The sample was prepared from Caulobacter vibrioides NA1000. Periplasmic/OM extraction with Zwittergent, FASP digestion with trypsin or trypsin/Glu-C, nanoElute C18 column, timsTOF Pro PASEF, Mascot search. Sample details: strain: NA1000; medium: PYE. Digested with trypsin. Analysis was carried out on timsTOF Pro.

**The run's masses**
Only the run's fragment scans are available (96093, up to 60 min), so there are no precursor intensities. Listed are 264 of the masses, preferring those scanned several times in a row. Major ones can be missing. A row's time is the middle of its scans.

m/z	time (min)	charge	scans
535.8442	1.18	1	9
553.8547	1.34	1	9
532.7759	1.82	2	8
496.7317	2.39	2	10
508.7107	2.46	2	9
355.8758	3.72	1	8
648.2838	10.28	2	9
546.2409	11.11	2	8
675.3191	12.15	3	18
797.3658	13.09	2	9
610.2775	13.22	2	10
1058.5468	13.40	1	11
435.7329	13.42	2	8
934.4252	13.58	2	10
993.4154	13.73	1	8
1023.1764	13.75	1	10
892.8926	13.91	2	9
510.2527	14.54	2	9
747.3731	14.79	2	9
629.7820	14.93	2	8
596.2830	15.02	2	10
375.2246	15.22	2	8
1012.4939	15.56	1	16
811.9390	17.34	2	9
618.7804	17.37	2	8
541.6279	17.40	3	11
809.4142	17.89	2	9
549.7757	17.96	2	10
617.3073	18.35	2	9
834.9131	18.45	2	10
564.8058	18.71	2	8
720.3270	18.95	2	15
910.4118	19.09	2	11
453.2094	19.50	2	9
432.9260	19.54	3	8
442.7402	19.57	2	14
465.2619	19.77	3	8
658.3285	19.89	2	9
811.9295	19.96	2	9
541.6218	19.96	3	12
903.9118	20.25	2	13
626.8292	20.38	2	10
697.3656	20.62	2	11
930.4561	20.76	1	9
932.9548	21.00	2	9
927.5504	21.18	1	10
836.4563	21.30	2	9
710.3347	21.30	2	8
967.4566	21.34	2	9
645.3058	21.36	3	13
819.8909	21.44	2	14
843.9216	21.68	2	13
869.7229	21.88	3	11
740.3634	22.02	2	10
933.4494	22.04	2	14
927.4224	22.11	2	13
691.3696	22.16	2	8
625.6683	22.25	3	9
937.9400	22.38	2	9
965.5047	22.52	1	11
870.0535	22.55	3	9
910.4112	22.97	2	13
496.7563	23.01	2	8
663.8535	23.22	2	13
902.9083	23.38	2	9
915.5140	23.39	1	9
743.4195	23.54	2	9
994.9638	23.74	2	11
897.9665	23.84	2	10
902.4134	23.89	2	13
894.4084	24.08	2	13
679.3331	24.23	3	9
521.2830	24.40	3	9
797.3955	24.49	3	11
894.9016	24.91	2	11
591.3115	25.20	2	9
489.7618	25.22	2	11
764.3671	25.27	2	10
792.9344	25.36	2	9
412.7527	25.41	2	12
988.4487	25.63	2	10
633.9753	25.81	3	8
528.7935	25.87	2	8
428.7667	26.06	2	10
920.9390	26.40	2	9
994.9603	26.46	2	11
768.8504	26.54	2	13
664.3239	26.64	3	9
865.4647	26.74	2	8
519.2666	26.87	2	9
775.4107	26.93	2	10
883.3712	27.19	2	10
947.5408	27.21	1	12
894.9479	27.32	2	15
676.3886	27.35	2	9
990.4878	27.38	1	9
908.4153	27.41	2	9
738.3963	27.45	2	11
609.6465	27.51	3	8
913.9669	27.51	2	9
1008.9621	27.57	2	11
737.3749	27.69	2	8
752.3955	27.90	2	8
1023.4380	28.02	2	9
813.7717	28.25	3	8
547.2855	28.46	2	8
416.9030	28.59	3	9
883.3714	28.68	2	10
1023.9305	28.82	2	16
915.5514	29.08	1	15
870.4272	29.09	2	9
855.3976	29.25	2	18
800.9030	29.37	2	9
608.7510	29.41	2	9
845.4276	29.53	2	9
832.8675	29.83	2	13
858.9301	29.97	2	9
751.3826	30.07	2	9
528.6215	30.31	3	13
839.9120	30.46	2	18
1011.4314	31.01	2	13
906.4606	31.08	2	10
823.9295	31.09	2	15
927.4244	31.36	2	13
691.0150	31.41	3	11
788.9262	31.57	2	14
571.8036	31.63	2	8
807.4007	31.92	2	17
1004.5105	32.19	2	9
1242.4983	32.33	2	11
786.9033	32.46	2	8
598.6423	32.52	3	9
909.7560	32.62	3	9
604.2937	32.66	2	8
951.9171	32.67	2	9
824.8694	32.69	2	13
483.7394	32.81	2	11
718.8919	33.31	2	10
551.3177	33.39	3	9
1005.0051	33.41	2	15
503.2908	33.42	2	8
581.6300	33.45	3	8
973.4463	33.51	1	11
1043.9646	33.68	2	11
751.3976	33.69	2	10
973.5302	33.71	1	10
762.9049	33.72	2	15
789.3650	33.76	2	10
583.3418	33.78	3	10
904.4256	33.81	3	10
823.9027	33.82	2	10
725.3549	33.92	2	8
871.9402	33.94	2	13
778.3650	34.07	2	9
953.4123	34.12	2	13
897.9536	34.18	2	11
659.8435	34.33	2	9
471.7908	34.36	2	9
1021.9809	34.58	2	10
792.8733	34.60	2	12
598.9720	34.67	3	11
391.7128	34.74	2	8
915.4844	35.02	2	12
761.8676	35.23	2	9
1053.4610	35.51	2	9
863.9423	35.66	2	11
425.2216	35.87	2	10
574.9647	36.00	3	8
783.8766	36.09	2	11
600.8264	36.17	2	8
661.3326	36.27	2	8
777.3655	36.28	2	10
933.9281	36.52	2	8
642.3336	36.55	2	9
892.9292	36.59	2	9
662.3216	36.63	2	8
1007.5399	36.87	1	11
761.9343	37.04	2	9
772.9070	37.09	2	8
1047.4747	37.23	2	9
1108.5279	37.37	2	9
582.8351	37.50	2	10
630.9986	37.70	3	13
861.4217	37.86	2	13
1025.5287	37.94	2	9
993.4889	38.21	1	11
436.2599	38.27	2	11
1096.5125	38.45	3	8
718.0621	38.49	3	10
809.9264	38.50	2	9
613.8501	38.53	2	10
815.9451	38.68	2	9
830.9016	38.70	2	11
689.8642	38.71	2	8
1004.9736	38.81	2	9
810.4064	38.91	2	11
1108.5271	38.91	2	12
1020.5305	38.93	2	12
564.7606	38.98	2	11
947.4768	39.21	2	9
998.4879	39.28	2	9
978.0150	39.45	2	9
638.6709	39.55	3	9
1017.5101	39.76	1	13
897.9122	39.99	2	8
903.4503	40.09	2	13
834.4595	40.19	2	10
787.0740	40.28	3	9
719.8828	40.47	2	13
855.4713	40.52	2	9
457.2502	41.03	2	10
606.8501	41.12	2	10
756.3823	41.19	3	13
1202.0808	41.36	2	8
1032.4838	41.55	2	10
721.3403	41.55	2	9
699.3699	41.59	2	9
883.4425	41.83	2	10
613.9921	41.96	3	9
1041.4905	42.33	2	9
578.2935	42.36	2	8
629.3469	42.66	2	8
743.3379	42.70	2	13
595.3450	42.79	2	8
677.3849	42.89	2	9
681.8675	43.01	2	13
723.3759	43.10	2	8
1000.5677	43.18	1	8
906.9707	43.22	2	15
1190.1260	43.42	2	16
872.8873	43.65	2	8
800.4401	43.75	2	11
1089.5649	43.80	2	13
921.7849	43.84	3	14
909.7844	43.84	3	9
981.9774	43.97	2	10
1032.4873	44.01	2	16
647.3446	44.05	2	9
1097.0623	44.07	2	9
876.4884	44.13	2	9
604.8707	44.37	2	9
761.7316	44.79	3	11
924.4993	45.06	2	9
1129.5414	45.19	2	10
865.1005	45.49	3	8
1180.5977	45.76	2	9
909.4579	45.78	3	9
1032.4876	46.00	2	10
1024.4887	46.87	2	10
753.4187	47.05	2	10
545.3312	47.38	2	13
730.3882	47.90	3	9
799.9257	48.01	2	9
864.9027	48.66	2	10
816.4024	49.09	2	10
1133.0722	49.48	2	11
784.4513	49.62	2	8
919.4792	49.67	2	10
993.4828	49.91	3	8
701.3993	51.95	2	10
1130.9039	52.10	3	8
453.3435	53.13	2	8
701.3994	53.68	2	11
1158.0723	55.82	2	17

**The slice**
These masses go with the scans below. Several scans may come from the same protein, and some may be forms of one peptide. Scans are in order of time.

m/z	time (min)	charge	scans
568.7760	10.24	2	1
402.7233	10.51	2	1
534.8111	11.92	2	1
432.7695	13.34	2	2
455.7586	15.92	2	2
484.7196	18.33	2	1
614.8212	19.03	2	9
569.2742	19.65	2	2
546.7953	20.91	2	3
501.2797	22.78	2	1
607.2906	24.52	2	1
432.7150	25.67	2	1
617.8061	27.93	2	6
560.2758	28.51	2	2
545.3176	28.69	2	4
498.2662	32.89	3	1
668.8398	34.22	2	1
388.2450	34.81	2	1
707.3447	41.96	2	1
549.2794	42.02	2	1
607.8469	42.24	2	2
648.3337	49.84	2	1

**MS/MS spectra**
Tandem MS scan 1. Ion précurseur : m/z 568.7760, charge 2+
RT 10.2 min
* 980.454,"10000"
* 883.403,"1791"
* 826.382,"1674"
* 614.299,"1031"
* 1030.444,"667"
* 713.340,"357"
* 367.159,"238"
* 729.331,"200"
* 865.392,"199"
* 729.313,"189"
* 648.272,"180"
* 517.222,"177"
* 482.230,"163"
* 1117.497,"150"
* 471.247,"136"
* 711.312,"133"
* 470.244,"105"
Peptide: GVPGPDGSHTGR [secure]
Assigned peaks:
ion	m/z
y10	980.454
y9	883.403
y8	826.382
y6	614.299
int PGPD	367.159
y7	729.331
y9-18	865.392
y7-18	711.312
y4	470.244

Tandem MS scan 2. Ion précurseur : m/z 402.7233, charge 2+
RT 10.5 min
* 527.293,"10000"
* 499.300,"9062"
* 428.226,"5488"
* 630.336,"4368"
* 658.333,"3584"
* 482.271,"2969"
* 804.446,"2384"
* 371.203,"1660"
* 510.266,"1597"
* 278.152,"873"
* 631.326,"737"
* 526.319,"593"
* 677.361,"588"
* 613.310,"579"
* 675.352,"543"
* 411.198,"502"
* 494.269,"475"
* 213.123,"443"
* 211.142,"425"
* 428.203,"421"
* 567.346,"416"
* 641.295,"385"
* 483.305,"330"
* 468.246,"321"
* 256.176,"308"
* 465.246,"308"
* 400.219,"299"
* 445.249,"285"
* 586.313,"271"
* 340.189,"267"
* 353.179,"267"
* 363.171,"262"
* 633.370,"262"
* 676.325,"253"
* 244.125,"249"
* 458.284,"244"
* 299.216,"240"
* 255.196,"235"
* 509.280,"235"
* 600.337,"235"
Peptide: RVDGVMK [probable]
Assigned peaks:
ion	m/z
b5	527.293
a5	499.300
b4	428.226
a6	630.336
b6	658.333
b3	371.203
b5-17	510.266
y2	278.152
b4-17	411.198
b2	256.176
b5-18	509.280

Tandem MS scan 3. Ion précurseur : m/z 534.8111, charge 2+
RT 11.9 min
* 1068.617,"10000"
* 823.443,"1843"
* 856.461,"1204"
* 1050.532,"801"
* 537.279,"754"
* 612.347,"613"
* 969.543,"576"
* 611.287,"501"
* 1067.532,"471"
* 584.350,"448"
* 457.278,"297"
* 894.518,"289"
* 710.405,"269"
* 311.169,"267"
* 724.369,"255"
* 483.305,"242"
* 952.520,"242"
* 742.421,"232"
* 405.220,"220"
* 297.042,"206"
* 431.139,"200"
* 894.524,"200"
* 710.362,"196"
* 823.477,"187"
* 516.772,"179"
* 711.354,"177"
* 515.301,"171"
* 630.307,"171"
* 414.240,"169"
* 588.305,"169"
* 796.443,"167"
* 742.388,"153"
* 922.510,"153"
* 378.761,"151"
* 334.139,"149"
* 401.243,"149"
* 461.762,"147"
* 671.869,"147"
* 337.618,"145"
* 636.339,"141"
Peptide: VLNREPNVK [secure]
Assigned peaks:
ion	m/z
prec	1068.617
b7	823.443
y7	856.461
b5	612.347
y8	969.543
a5	584.350
y4	457.278
a8	894.518
b4	483.305
y8-17	952.520
y6	742.421
b8	922.510
b8^2	461.762

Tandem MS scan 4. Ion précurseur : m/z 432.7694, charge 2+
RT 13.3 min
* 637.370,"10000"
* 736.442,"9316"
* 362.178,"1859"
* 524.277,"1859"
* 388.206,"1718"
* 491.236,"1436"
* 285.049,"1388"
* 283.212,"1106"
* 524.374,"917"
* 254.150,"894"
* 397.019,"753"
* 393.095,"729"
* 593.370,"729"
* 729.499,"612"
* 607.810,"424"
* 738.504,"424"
Peptide: KVIVYSR [secure]
Assigned peaks:
ion	m/z
y5	637.370
y6	736.442
y4	524.277

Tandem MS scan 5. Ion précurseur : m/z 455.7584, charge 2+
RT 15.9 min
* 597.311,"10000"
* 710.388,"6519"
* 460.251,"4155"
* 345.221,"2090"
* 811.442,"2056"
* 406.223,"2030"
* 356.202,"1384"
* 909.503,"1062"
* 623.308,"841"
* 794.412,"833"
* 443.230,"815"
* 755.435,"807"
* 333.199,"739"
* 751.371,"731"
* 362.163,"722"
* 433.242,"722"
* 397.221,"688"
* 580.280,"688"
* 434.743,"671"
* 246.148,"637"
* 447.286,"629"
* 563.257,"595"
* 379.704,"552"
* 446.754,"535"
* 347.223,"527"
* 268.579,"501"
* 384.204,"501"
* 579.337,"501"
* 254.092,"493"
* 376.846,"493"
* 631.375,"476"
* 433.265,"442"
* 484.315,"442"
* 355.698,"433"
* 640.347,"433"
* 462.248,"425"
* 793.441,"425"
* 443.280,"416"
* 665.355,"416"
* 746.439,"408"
Peptide: VTIHDVAR [secure]
Assigned peaks:
ion	m/z
y5	597.311
y6	710.388
y4	460.251
y3	345.221
y7	811.442
y7^2	406.223
y7-17	794.412
y4-17	443.230
y7-18^2	397.221
y5-17	580.280
prec-18^2	446.754
y6^2	355.698
y7-18	793.441
b6	665.355

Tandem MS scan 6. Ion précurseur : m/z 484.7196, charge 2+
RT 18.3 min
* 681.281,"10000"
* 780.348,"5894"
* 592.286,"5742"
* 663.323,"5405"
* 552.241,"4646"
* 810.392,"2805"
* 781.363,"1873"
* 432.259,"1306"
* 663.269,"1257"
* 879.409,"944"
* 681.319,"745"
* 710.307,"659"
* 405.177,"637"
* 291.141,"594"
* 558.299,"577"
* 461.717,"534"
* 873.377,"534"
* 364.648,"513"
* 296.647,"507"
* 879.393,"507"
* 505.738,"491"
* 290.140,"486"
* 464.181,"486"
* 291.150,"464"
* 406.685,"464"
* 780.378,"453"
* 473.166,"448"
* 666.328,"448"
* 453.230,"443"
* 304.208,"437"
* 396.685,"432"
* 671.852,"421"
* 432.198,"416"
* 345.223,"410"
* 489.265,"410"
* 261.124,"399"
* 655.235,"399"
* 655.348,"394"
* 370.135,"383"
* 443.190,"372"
Peptide: STVEFDDR [secure]
Assigned peaks:
ion	m/z
y5	681.281
y6	780.348
y4	552.241
y5-18	663.269
y3	405.177
y7-18^2	432.198

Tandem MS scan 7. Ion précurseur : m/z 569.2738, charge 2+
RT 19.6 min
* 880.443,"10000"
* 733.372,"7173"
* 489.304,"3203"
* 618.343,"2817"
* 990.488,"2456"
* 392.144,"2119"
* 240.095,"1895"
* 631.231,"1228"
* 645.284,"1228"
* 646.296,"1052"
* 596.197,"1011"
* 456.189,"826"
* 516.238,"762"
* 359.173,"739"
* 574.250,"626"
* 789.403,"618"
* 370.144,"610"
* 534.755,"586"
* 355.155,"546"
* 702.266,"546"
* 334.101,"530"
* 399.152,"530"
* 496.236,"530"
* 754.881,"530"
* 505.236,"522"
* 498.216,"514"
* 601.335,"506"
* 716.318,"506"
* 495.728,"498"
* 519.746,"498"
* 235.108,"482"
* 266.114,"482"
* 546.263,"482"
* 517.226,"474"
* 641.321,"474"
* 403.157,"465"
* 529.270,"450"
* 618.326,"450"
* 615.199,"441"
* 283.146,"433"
Peptide: EQFDEATVAK [probable]
Assigned peaks:
ion	m/z
y8	880.443
y7	733.372
y5	489.304
y6	618.343
y9-18	990.488
int FDE	392.144
b2-18	240.095
b5-18	631.231
b6-18	702.266
y9-17^2	496.236

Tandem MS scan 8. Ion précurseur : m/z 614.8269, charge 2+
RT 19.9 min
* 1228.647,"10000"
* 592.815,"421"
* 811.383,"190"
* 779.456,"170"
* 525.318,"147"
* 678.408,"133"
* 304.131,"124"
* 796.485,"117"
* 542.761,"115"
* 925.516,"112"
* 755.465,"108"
Peptide: TMAETGLPRPR [probable]
Assigned peaks:
ion	m/z
prec	1228.647
y7-17	779.456
y4	525.318
y6-17	678.408
b3	304.131
y7	796.485
y8	925.516

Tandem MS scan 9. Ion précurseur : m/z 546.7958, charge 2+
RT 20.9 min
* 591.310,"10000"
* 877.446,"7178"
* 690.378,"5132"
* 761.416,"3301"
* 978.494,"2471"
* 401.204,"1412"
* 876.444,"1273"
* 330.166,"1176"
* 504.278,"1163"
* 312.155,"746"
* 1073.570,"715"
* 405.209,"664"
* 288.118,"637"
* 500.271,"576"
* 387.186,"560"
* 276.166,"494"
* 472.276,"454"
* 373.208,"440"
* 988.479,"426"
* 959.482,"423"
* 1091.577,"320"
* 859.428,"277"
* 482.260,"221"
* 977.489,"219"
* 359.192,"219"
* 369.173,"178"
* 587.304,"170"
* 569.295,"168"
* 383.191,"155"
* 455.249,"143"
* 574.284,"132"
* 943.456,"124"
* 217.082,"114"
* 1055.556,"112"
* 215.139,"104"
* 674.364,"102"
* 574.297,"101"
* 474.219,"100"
Peptide: unknown
A peptide near this m/z would explain some peaks: LTDAVSVETR, 2+, precursor 545.79. Ions: b2 215.139, y2 276.166, b3 330.166, b4 401.204, y3 405.209, b5 500.271, y4 504.278, b6 587.304, y5 591.310, y6 690.378, y7 761.416, y8 876.444, y9 977.489

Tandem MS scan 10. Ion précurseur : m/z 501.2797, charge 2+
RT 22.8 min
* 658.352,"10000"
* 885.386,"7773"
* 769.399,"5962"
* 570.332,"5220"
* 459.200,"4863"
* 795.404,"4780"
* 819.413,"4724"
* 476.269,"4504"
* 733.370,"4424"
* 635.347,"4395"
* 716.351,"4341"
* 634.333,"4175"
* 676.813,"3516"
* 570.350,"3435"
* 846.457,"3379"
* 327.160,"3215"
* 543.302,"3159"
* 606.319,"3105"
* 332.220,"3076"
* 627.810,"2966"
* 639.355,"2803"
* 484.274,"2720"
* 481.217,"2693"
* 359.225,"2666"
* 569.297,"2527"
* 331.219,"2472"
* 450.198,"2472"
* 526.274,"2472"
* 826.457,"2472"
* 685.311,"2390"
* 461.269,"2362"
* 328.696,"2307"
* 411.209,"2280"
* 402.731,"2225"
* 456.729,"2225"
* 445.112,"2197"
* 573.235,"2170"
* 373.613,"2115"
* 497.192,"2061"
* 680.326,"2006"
Peptide: TLMLPDRR [probable]
Assigned peaks:
ion	m/z
y6-18	769.399
y4	543.302
y5-17	639.355
y2	331.219
y4-17	526.274
y5^2	328.696

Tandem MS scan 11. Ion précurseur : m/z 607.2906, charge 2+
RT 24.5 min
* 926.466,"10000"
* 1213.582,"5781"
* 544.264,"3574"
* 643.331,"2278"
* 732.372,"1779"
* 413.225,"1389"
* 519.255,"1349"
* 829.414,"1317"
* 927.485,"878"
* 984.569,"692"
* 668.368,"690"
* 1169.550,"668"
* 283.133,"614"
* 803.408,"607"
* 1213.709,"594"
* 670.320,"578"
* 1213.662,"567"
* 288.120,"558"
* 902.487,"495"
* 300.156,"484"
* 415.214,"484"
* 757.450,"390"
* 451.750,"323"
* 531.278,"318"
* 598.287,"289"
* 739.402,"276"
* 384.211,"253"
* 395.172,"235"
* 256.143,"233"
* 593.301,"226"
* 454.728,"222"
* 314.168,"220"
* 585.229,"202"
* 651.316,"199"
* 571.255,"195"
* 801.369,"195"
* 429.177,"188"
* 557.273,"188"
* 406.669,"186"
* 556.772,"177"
Peptide: TGEPWVMHTR [secure]
Assigned peaks:
ion	m/z
y7	926.466
prec	1213.582
y4	544.264
y5	643.331
y3	413.225
y8-18^2	519.255
y6	829.414
b6	670.320
b3	288.120
y6^2	415.214
prec-18^2	598.287
y7-18^2	454.728
b5	571.255
b7	801.369
y9^2 13C	557.273
y9^2	556.772

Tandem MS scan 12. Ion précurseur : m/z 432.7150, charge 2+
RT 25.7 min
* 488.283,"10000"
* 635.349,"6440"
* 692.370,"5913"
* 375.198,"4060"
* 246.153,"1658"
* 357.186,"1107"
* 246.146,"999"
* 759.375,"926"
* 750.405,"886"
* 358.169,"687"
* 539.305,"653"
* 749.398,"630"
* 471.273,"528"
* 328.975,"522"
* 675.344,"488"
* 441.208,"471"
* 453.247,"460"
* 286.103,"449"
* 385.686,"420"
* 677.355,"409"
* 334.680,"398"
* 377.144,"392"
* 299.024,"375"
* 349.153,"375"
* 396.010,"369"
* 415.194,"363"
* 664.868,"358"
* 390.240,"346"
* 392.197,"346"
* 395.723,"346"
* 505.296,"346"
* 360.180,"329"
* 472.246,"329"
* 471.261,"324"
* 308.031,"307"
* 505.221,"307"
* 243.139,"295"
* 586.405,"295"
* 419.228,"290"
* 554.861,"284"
Peptide: DGGFLEAR [secure]
Assigned peaks:
ion	m/z
y4	488.283
y5	635.349
y6	692.370
y3	375.198
y2	246.153
y3-18	357.186
y3-17	358.169
y7	749.398
y6-17	675.344
b4	377.144
a4	349.153

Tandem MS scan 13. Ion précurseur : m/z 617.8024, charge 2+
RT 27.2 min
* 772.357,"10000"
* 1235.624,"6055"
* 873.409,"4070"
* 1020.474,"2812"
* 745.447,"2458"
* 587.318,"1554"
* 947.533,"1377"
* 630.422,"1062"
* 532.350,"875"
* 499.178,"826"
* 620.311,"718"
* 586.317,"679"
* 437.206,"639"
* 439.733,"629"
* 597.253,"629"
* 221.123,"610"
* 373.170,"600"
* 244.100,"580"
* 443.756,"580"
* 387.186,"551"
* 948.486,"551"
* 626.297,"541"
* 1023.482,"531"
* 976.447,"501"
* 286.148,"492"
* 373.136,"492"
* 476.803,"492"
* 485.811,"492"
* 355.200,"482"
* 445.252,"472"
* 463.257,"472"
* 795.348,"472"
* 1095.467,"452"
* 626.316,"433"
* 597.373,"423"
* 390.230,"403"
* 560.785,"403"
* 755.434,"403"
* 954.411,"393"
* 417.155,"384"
Peptide: TLFTPDDAAQR [probable]
Assigned peaks:
ion	m/z
y7	772.357
y8	873.409
y9	1020.474
y8^2	437.206
y2-17	286.148
int DDAA	373.136
y4	445.252
b4	463.257

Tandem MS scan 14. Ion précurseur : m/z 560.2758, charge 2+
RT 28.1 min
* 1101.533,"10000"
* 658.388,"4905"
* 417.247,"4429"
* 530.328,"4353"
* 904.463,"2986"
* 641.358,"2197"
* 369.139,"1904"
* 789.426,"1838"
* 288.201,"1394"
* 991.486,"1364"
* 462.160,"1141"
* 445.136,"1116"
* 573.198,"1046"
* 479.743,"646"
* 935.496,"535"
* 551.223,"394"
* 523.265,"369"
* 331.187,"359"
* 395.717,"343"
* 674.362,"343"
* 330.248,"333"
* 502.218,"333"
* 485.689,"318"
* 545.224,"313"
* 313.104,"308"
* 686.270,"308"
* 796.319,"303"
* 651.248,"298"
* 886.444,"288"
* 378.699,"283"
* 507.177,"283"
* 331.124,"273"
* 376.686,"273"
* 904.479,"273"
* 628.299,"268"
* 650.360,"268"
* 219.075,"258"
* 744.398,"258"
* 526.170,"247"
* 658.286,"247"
Peptide: QSDMQIELR [secure]
Assigned peaks:
ion	m/z
y5	658.388
y3	417.247
y4	530.328
y7	904.463
y5-17	641.358
y6	789.426
y2	288.201
y8	991.486
b4	462.160
b4-17	445.136
b5-17	573.198
b6-17	686.270
y7-18	886.444
b3	331.124

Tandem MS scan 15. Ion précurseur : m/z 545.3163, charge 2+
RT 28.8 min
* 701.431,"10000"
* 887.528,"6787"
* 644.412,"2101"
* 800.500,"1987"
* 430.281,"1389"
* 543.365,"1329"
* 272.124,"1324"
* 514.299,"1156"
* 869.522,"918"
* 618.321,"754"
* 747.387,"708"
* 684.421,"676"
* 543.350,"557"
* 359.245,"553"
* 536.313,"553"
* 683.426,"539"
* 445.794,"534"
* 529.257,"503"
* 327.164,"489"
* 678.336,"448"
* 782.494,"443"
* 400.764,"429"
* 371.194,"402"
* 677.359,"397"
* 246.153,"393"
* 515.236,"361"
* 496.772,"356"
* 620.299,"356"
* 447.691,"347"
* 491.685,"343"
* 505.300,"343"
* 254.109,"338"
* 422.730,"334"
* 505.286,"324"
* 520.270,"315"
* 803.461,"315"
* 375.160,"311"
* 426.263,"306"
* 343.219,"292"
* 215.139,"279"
Peptide: TTSVGTLAIAR [secure]
Assigned peaks:
ion	m/z
y7	701.431
y9	887.528
y6	644.412
y8	800.500
y4	430.281
y5	543.365
b3-18	272.124
y9-18	869.522
y3	359.245
prec-18^2	536.313
y7-18	683.426
b6-18	529.257
y8-18	782.494
b4-18	371.194
y2	246.153
int TL	215.139

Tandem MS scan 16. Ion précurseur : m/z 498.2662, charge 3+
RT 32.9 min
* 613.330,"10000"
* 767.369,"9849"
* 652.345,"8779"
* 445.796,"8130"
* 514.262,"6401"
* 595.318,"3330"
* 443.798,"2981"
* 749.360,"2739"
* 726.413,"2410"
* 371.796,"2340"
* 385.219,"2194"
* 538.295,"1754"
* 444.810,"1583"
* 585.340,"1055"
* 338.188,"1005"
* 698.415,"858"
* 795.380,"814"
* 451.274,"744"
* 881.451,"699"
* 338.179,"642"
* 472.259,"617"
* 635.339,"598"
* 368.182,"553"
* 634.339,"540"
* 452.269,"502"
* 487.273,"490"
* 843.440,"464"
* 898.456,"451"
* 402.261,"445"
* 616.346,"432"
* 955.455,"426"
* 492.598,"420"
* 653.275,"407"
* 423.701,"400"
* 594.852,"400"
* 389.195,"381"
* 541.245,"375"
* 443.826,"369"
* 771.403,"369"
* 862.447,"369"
Peptide: RIDEVLDGGSLYR [secure]
Assigned peaks:
ion	m/z
b5	613.330
y7	767.369
y6	652.345
b4	514.262
y5	595.318
y7-18	749.360
b6	726.413
b3	385.219
y4	538.295
a6	698.415
y2	338.179
y6-18	634.339
b8	898.456
y8-18	862.447

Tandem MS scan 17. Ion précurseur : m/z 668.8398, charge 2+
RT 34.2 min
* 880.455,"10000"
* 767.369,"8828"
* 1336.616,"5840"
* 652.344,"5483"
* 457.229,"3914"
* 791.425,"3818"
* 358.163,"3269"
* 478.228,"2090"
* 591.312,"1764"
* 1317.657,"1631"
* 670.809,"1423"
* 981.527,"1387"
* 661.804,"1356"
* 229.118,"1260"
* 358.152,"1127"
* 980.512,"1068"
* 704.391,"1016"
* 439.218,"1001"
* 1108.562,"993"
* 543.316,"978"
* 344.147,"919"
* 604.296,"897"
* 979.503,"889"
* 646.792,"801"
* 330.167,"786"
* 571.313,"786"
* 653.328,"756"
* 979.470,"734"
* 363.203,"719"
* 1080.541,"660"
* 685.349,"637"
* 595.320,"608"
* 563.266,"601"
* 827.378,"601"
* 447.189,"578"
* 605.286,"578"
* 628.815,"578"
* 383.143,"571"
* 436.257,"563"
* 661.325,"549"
Relative to scan 16, the neutral mass is about 156.11 Da lighter. The peaks in common include scan 16's y5, y6 and y7. Shifted by that mass: scan 16's b5 to 457.229 (b4 here).
Peptide: IDEVLDGGSLYR [secure]
Assigned peaks:
ion	m/z
y8	880.455
y7	767.369
y6	652.344
b4	457.229
b3	358.163
b2	229.118
b4-18	439.218
y10	1108.562
int DEV	344.147
a3	330.167
b6	685.349
y5	595.320

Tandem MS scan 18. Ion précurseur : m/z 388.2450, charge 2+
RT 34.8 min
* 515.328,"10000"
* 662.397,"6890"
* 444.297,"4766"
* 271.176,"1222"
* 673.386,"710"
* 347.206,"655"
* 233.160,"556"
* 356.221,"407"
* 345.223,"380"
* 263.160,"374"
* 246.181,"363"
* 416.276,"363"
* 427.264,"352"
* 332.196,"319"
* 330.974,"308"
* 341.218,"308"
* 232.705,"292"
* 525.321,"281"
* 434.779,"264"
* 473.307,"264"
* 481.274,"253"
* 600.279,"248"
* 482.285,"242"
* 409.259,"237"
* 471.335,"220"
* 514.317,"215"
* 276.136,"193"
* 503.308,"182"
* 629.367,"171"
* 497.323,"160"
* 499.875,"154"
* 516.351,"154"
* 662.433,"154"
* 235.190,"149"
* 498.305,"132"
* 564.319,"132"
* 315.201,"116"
Peptide: LFAGVLR [probable]
Assigned peaks:
ion	m/z
y5	515.328
y6	662.397
y4	444.297
y2-17	271.176
y4-17	427.264
b3	332.196
int AGVL	341.218
int FAG	276.136
y5-17	498.305

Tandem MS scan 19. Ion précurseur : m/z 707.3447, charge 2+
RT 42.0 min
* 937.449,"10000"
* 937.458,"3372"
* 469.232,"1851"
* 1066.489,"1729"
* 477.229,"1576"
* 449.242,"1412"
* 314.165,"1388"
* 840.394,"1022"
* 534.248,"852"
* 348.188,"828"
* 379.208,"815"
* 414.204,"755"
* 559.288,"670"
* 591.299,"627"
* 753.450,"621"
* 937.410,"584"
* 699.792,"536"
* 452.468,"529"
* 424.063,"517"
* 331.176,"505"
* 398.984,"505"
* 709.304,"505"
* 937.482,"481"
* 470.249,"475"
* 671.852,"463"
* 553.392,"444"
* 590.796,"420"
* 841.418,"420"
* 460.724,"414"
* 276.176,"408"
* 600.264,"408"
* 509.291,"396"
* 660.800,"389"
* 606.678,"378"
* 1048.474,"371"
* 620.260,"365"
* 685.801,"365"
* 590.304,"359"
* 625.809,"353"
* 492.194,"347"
Peptide: YAIEPNFAEFGR [secure]
Assigned peaks:
ion	m/z
y8	937.449
y8^2	469.232
y9	1066.489
b4	477.229
y7	840.394
b3	348.188
y3	379.208
y9-18	1048.474
y11^2	625.809

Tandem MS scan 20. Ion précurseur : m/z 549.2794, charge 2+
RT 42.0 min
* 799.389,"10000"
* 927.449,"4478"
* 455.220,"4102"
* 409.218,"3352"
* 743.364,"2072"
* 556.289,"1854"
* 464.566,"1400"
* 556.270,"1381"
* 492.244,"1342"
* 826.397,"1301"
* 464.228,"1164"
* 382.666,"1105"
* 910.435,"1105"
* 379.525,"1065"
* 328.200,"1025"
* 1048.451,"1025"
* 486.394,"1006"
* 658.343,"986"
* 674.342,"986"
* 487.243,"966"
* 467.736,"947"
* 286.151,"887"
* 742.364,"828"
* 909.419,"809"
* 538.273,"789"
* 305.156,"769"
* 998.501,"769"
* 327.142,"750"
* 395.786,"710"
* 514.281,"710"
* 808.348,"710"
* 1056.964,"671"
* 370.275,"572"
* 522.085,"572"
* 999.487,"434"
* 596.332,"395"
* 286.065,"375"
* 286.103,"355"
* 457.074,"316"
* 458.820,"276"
Peptide: VAQGWFSFR [secure]
Assigned peaks:
ion	m/z
y6	799.389
y7	927.449
y7-18^2	455.220
y3	409.218
y4	556.289
y7^2	464.228
y5	742.364
y4-18	538.273

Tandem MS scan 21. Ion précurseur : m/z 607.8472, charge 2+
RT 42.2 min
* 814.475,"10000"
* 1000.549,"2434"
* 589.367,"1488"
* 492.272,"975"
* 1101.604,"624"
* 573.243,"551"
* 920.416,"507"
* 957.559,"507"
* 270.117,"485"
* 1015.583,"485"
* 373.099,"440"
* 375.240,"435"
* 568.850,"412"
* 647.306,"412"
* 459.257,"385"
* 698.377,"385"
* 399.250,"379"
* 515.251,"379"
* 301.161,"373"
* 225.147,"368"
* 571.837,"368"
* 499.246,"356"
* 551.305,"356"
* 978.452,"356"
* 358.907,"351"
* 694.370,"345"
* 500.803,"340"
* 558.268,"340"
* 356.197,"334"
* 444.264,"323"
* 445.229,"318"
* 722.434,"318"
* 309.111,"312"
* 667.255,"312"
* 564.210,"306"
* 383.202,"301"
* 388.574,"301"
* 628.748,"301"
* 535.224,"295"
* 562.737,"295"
Peptide: ITWPQLTTVR [secure]
Assigned peaks:
ion	m/z
y7	814.475
y8	1000.549
y5	589.367
y8-17^2	492.272
y9	1101.604
y4-17	459.257
y9^2	551.305
b3-18	383.202

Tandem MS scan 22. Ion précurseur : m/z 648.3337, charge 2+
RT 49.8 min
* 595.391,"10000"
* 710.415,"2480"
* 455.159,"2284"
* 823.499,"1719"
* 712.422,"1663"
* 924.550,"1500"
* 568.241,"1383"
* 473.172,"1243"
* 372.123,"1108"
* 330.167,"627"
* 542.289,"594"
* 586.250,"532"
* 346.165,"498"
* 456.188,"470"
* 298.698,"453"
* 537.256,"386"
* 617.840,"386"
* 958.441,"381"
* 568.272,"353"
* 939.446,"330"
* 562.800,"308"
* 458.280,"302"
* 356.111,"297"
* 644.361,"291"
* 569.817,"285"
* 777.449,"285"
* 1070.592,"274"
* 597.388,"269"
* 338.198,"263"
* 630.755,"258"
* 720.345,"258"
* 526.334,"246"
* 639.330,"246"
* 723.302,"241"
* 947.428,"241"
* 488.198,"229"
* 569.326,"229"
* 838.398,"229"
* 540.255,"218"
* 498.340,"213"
Peptide: C[Pyro-carbamidomethyl]EVTLDPPIIR [favoured]
Assigned peaks:
ion	m/z
y5	595.391
y6	710.415
b4-18	455.159
y7	823.499
y8	924.550
b5-18	568.241
b4	473.172
b3	372.123
int EVT	330.167
b5	586.250
prec-18^2	639.330
y4	498.340

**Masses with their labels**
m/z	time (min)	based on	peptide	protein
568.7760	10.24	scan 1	GVPGPDGSHTGR	2,5-dioxovalerate dehydrogenase (A0A0H3CBS0)
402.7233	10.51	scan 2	RVDGVMK	2,5-dioxovalerate dehydrogenase (A0A0H3CBS0)
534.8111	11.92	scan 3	VLNREPNVK	LacI-family transcriptional regulator (A0A0H3C9V7)
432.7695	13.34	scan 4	KVIVYSR	UDP-N-acetylglucosamine 4,6-dehydratase (A0A0H3C4S3)
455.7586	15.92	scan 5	VTIHDVAR	LacI-family transcriptional regulator (A0A0H3C9V7)
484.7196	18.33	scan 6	STVEFDDR	UDP-N-acetylglucosamine 4,6-dehydratase (A0A0H3C4S3)
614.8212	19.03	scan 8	TMAETGLPRPR	2,5-dioxovalerate dehydrogenase (A0A0H3CBS0)
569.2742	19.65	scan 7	EQFDEATVAK	UDP-N-acetylglucosamine 4,6-dehydratase (A0A0H3C4S3)
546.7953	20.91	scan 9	unassigned	-
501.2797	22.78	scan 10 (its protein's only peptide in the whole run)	TLMLPDRR	Pyridoxamine 5'-phosphate oxidase family protein (A0A0H3CAB9) (rests on one peptide)
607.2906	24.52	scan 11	TGEPWVMHTR	Conserved hypothetical cytosolic protein (A0A0H3C9C8)
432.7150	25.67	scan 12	DGGFLEAR	2,5-dioxovalerate dehydrogenase (A0A0H3CBS0)
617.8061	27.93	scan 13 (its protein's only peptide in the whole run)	TLFTPDDAAQR	C-factor (A0A258CS60) (rests on one peptide)
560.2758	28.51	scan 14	QSDMQIELR	UDP-N-acetylglucosamine 4,6-dehydratase (A0A0H3C4S3)
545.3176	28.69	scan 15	TTSVGTLAIAR	2,5-dioxovalerate dehydrogenase (A0A0H3CBS0)
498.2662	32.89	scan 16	RIDEVLDGGSLYR	Conserved hypothetical cytosolic protein (A0A0H3C9C8)
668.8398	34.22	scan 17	IDEVLDGGSLYR	Conserved hypothetical cytosolic protein (A0A0H3C9C8)
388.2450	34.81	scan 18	LFAGVLR	2,5-dioxovalerate dehydrogenase (A0A0H3CBS0)
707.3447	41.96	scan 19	YAIEPNFAEFGR	UDP-N-acetylglucosamine 4,6-dehydratase (A0A0H3C4S3)
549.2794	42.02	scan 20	VAQGWFSFR	LacI-family transcriptional regulator (A0A0H3C9V7)
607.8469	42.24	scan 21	ITWPQLTTVR	LacI-family transcriptional regulator (A0A0H3C9V7)
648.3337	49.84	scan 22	C[Pyro-carbamidomethyl]EVTLDPPIIR (uncertain)	Conserved hypothetical cytosolic protein (A0A0H3C9C8), if the peptide is right

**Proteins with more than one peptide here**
- Scans 1, 2, 8, 12, 15 and 18: 6 peptides of 2,5-dioxovalerate dehydrogenase (CCNA_02881, A0A0H3CBS0). These scans cover residues 89-99, 113-127, 364-375, 480-490 and 520-526 of its 528 residues.
- Scans 3, 5, 20 and 21: 4 peptides of LacI-family transcriptional regulator (CCNA_02132, A0A0H3C9V7). These scans cover residues 5-12, 24-32, 218-226 and 284-293 of its 339 residues.
- Scans 4, 6, 7, 14 and 19: 5 peptides of UDP-N-acetylglucosamine 4,6-dehydratase (CCNA_00233, A0A0H3C4S3). These scans cover residues 41-47, 52-70 and 285-304 of its 345 residues.
- Scans 11, 16 and 17: 3 peptides of Conserved hypothetical cytosolic protein (CCNA_02249, A0A0H3C9C8). These scans cover residues 24-33 and 38-50 of its 132 residues. Scan 22 may belong here too.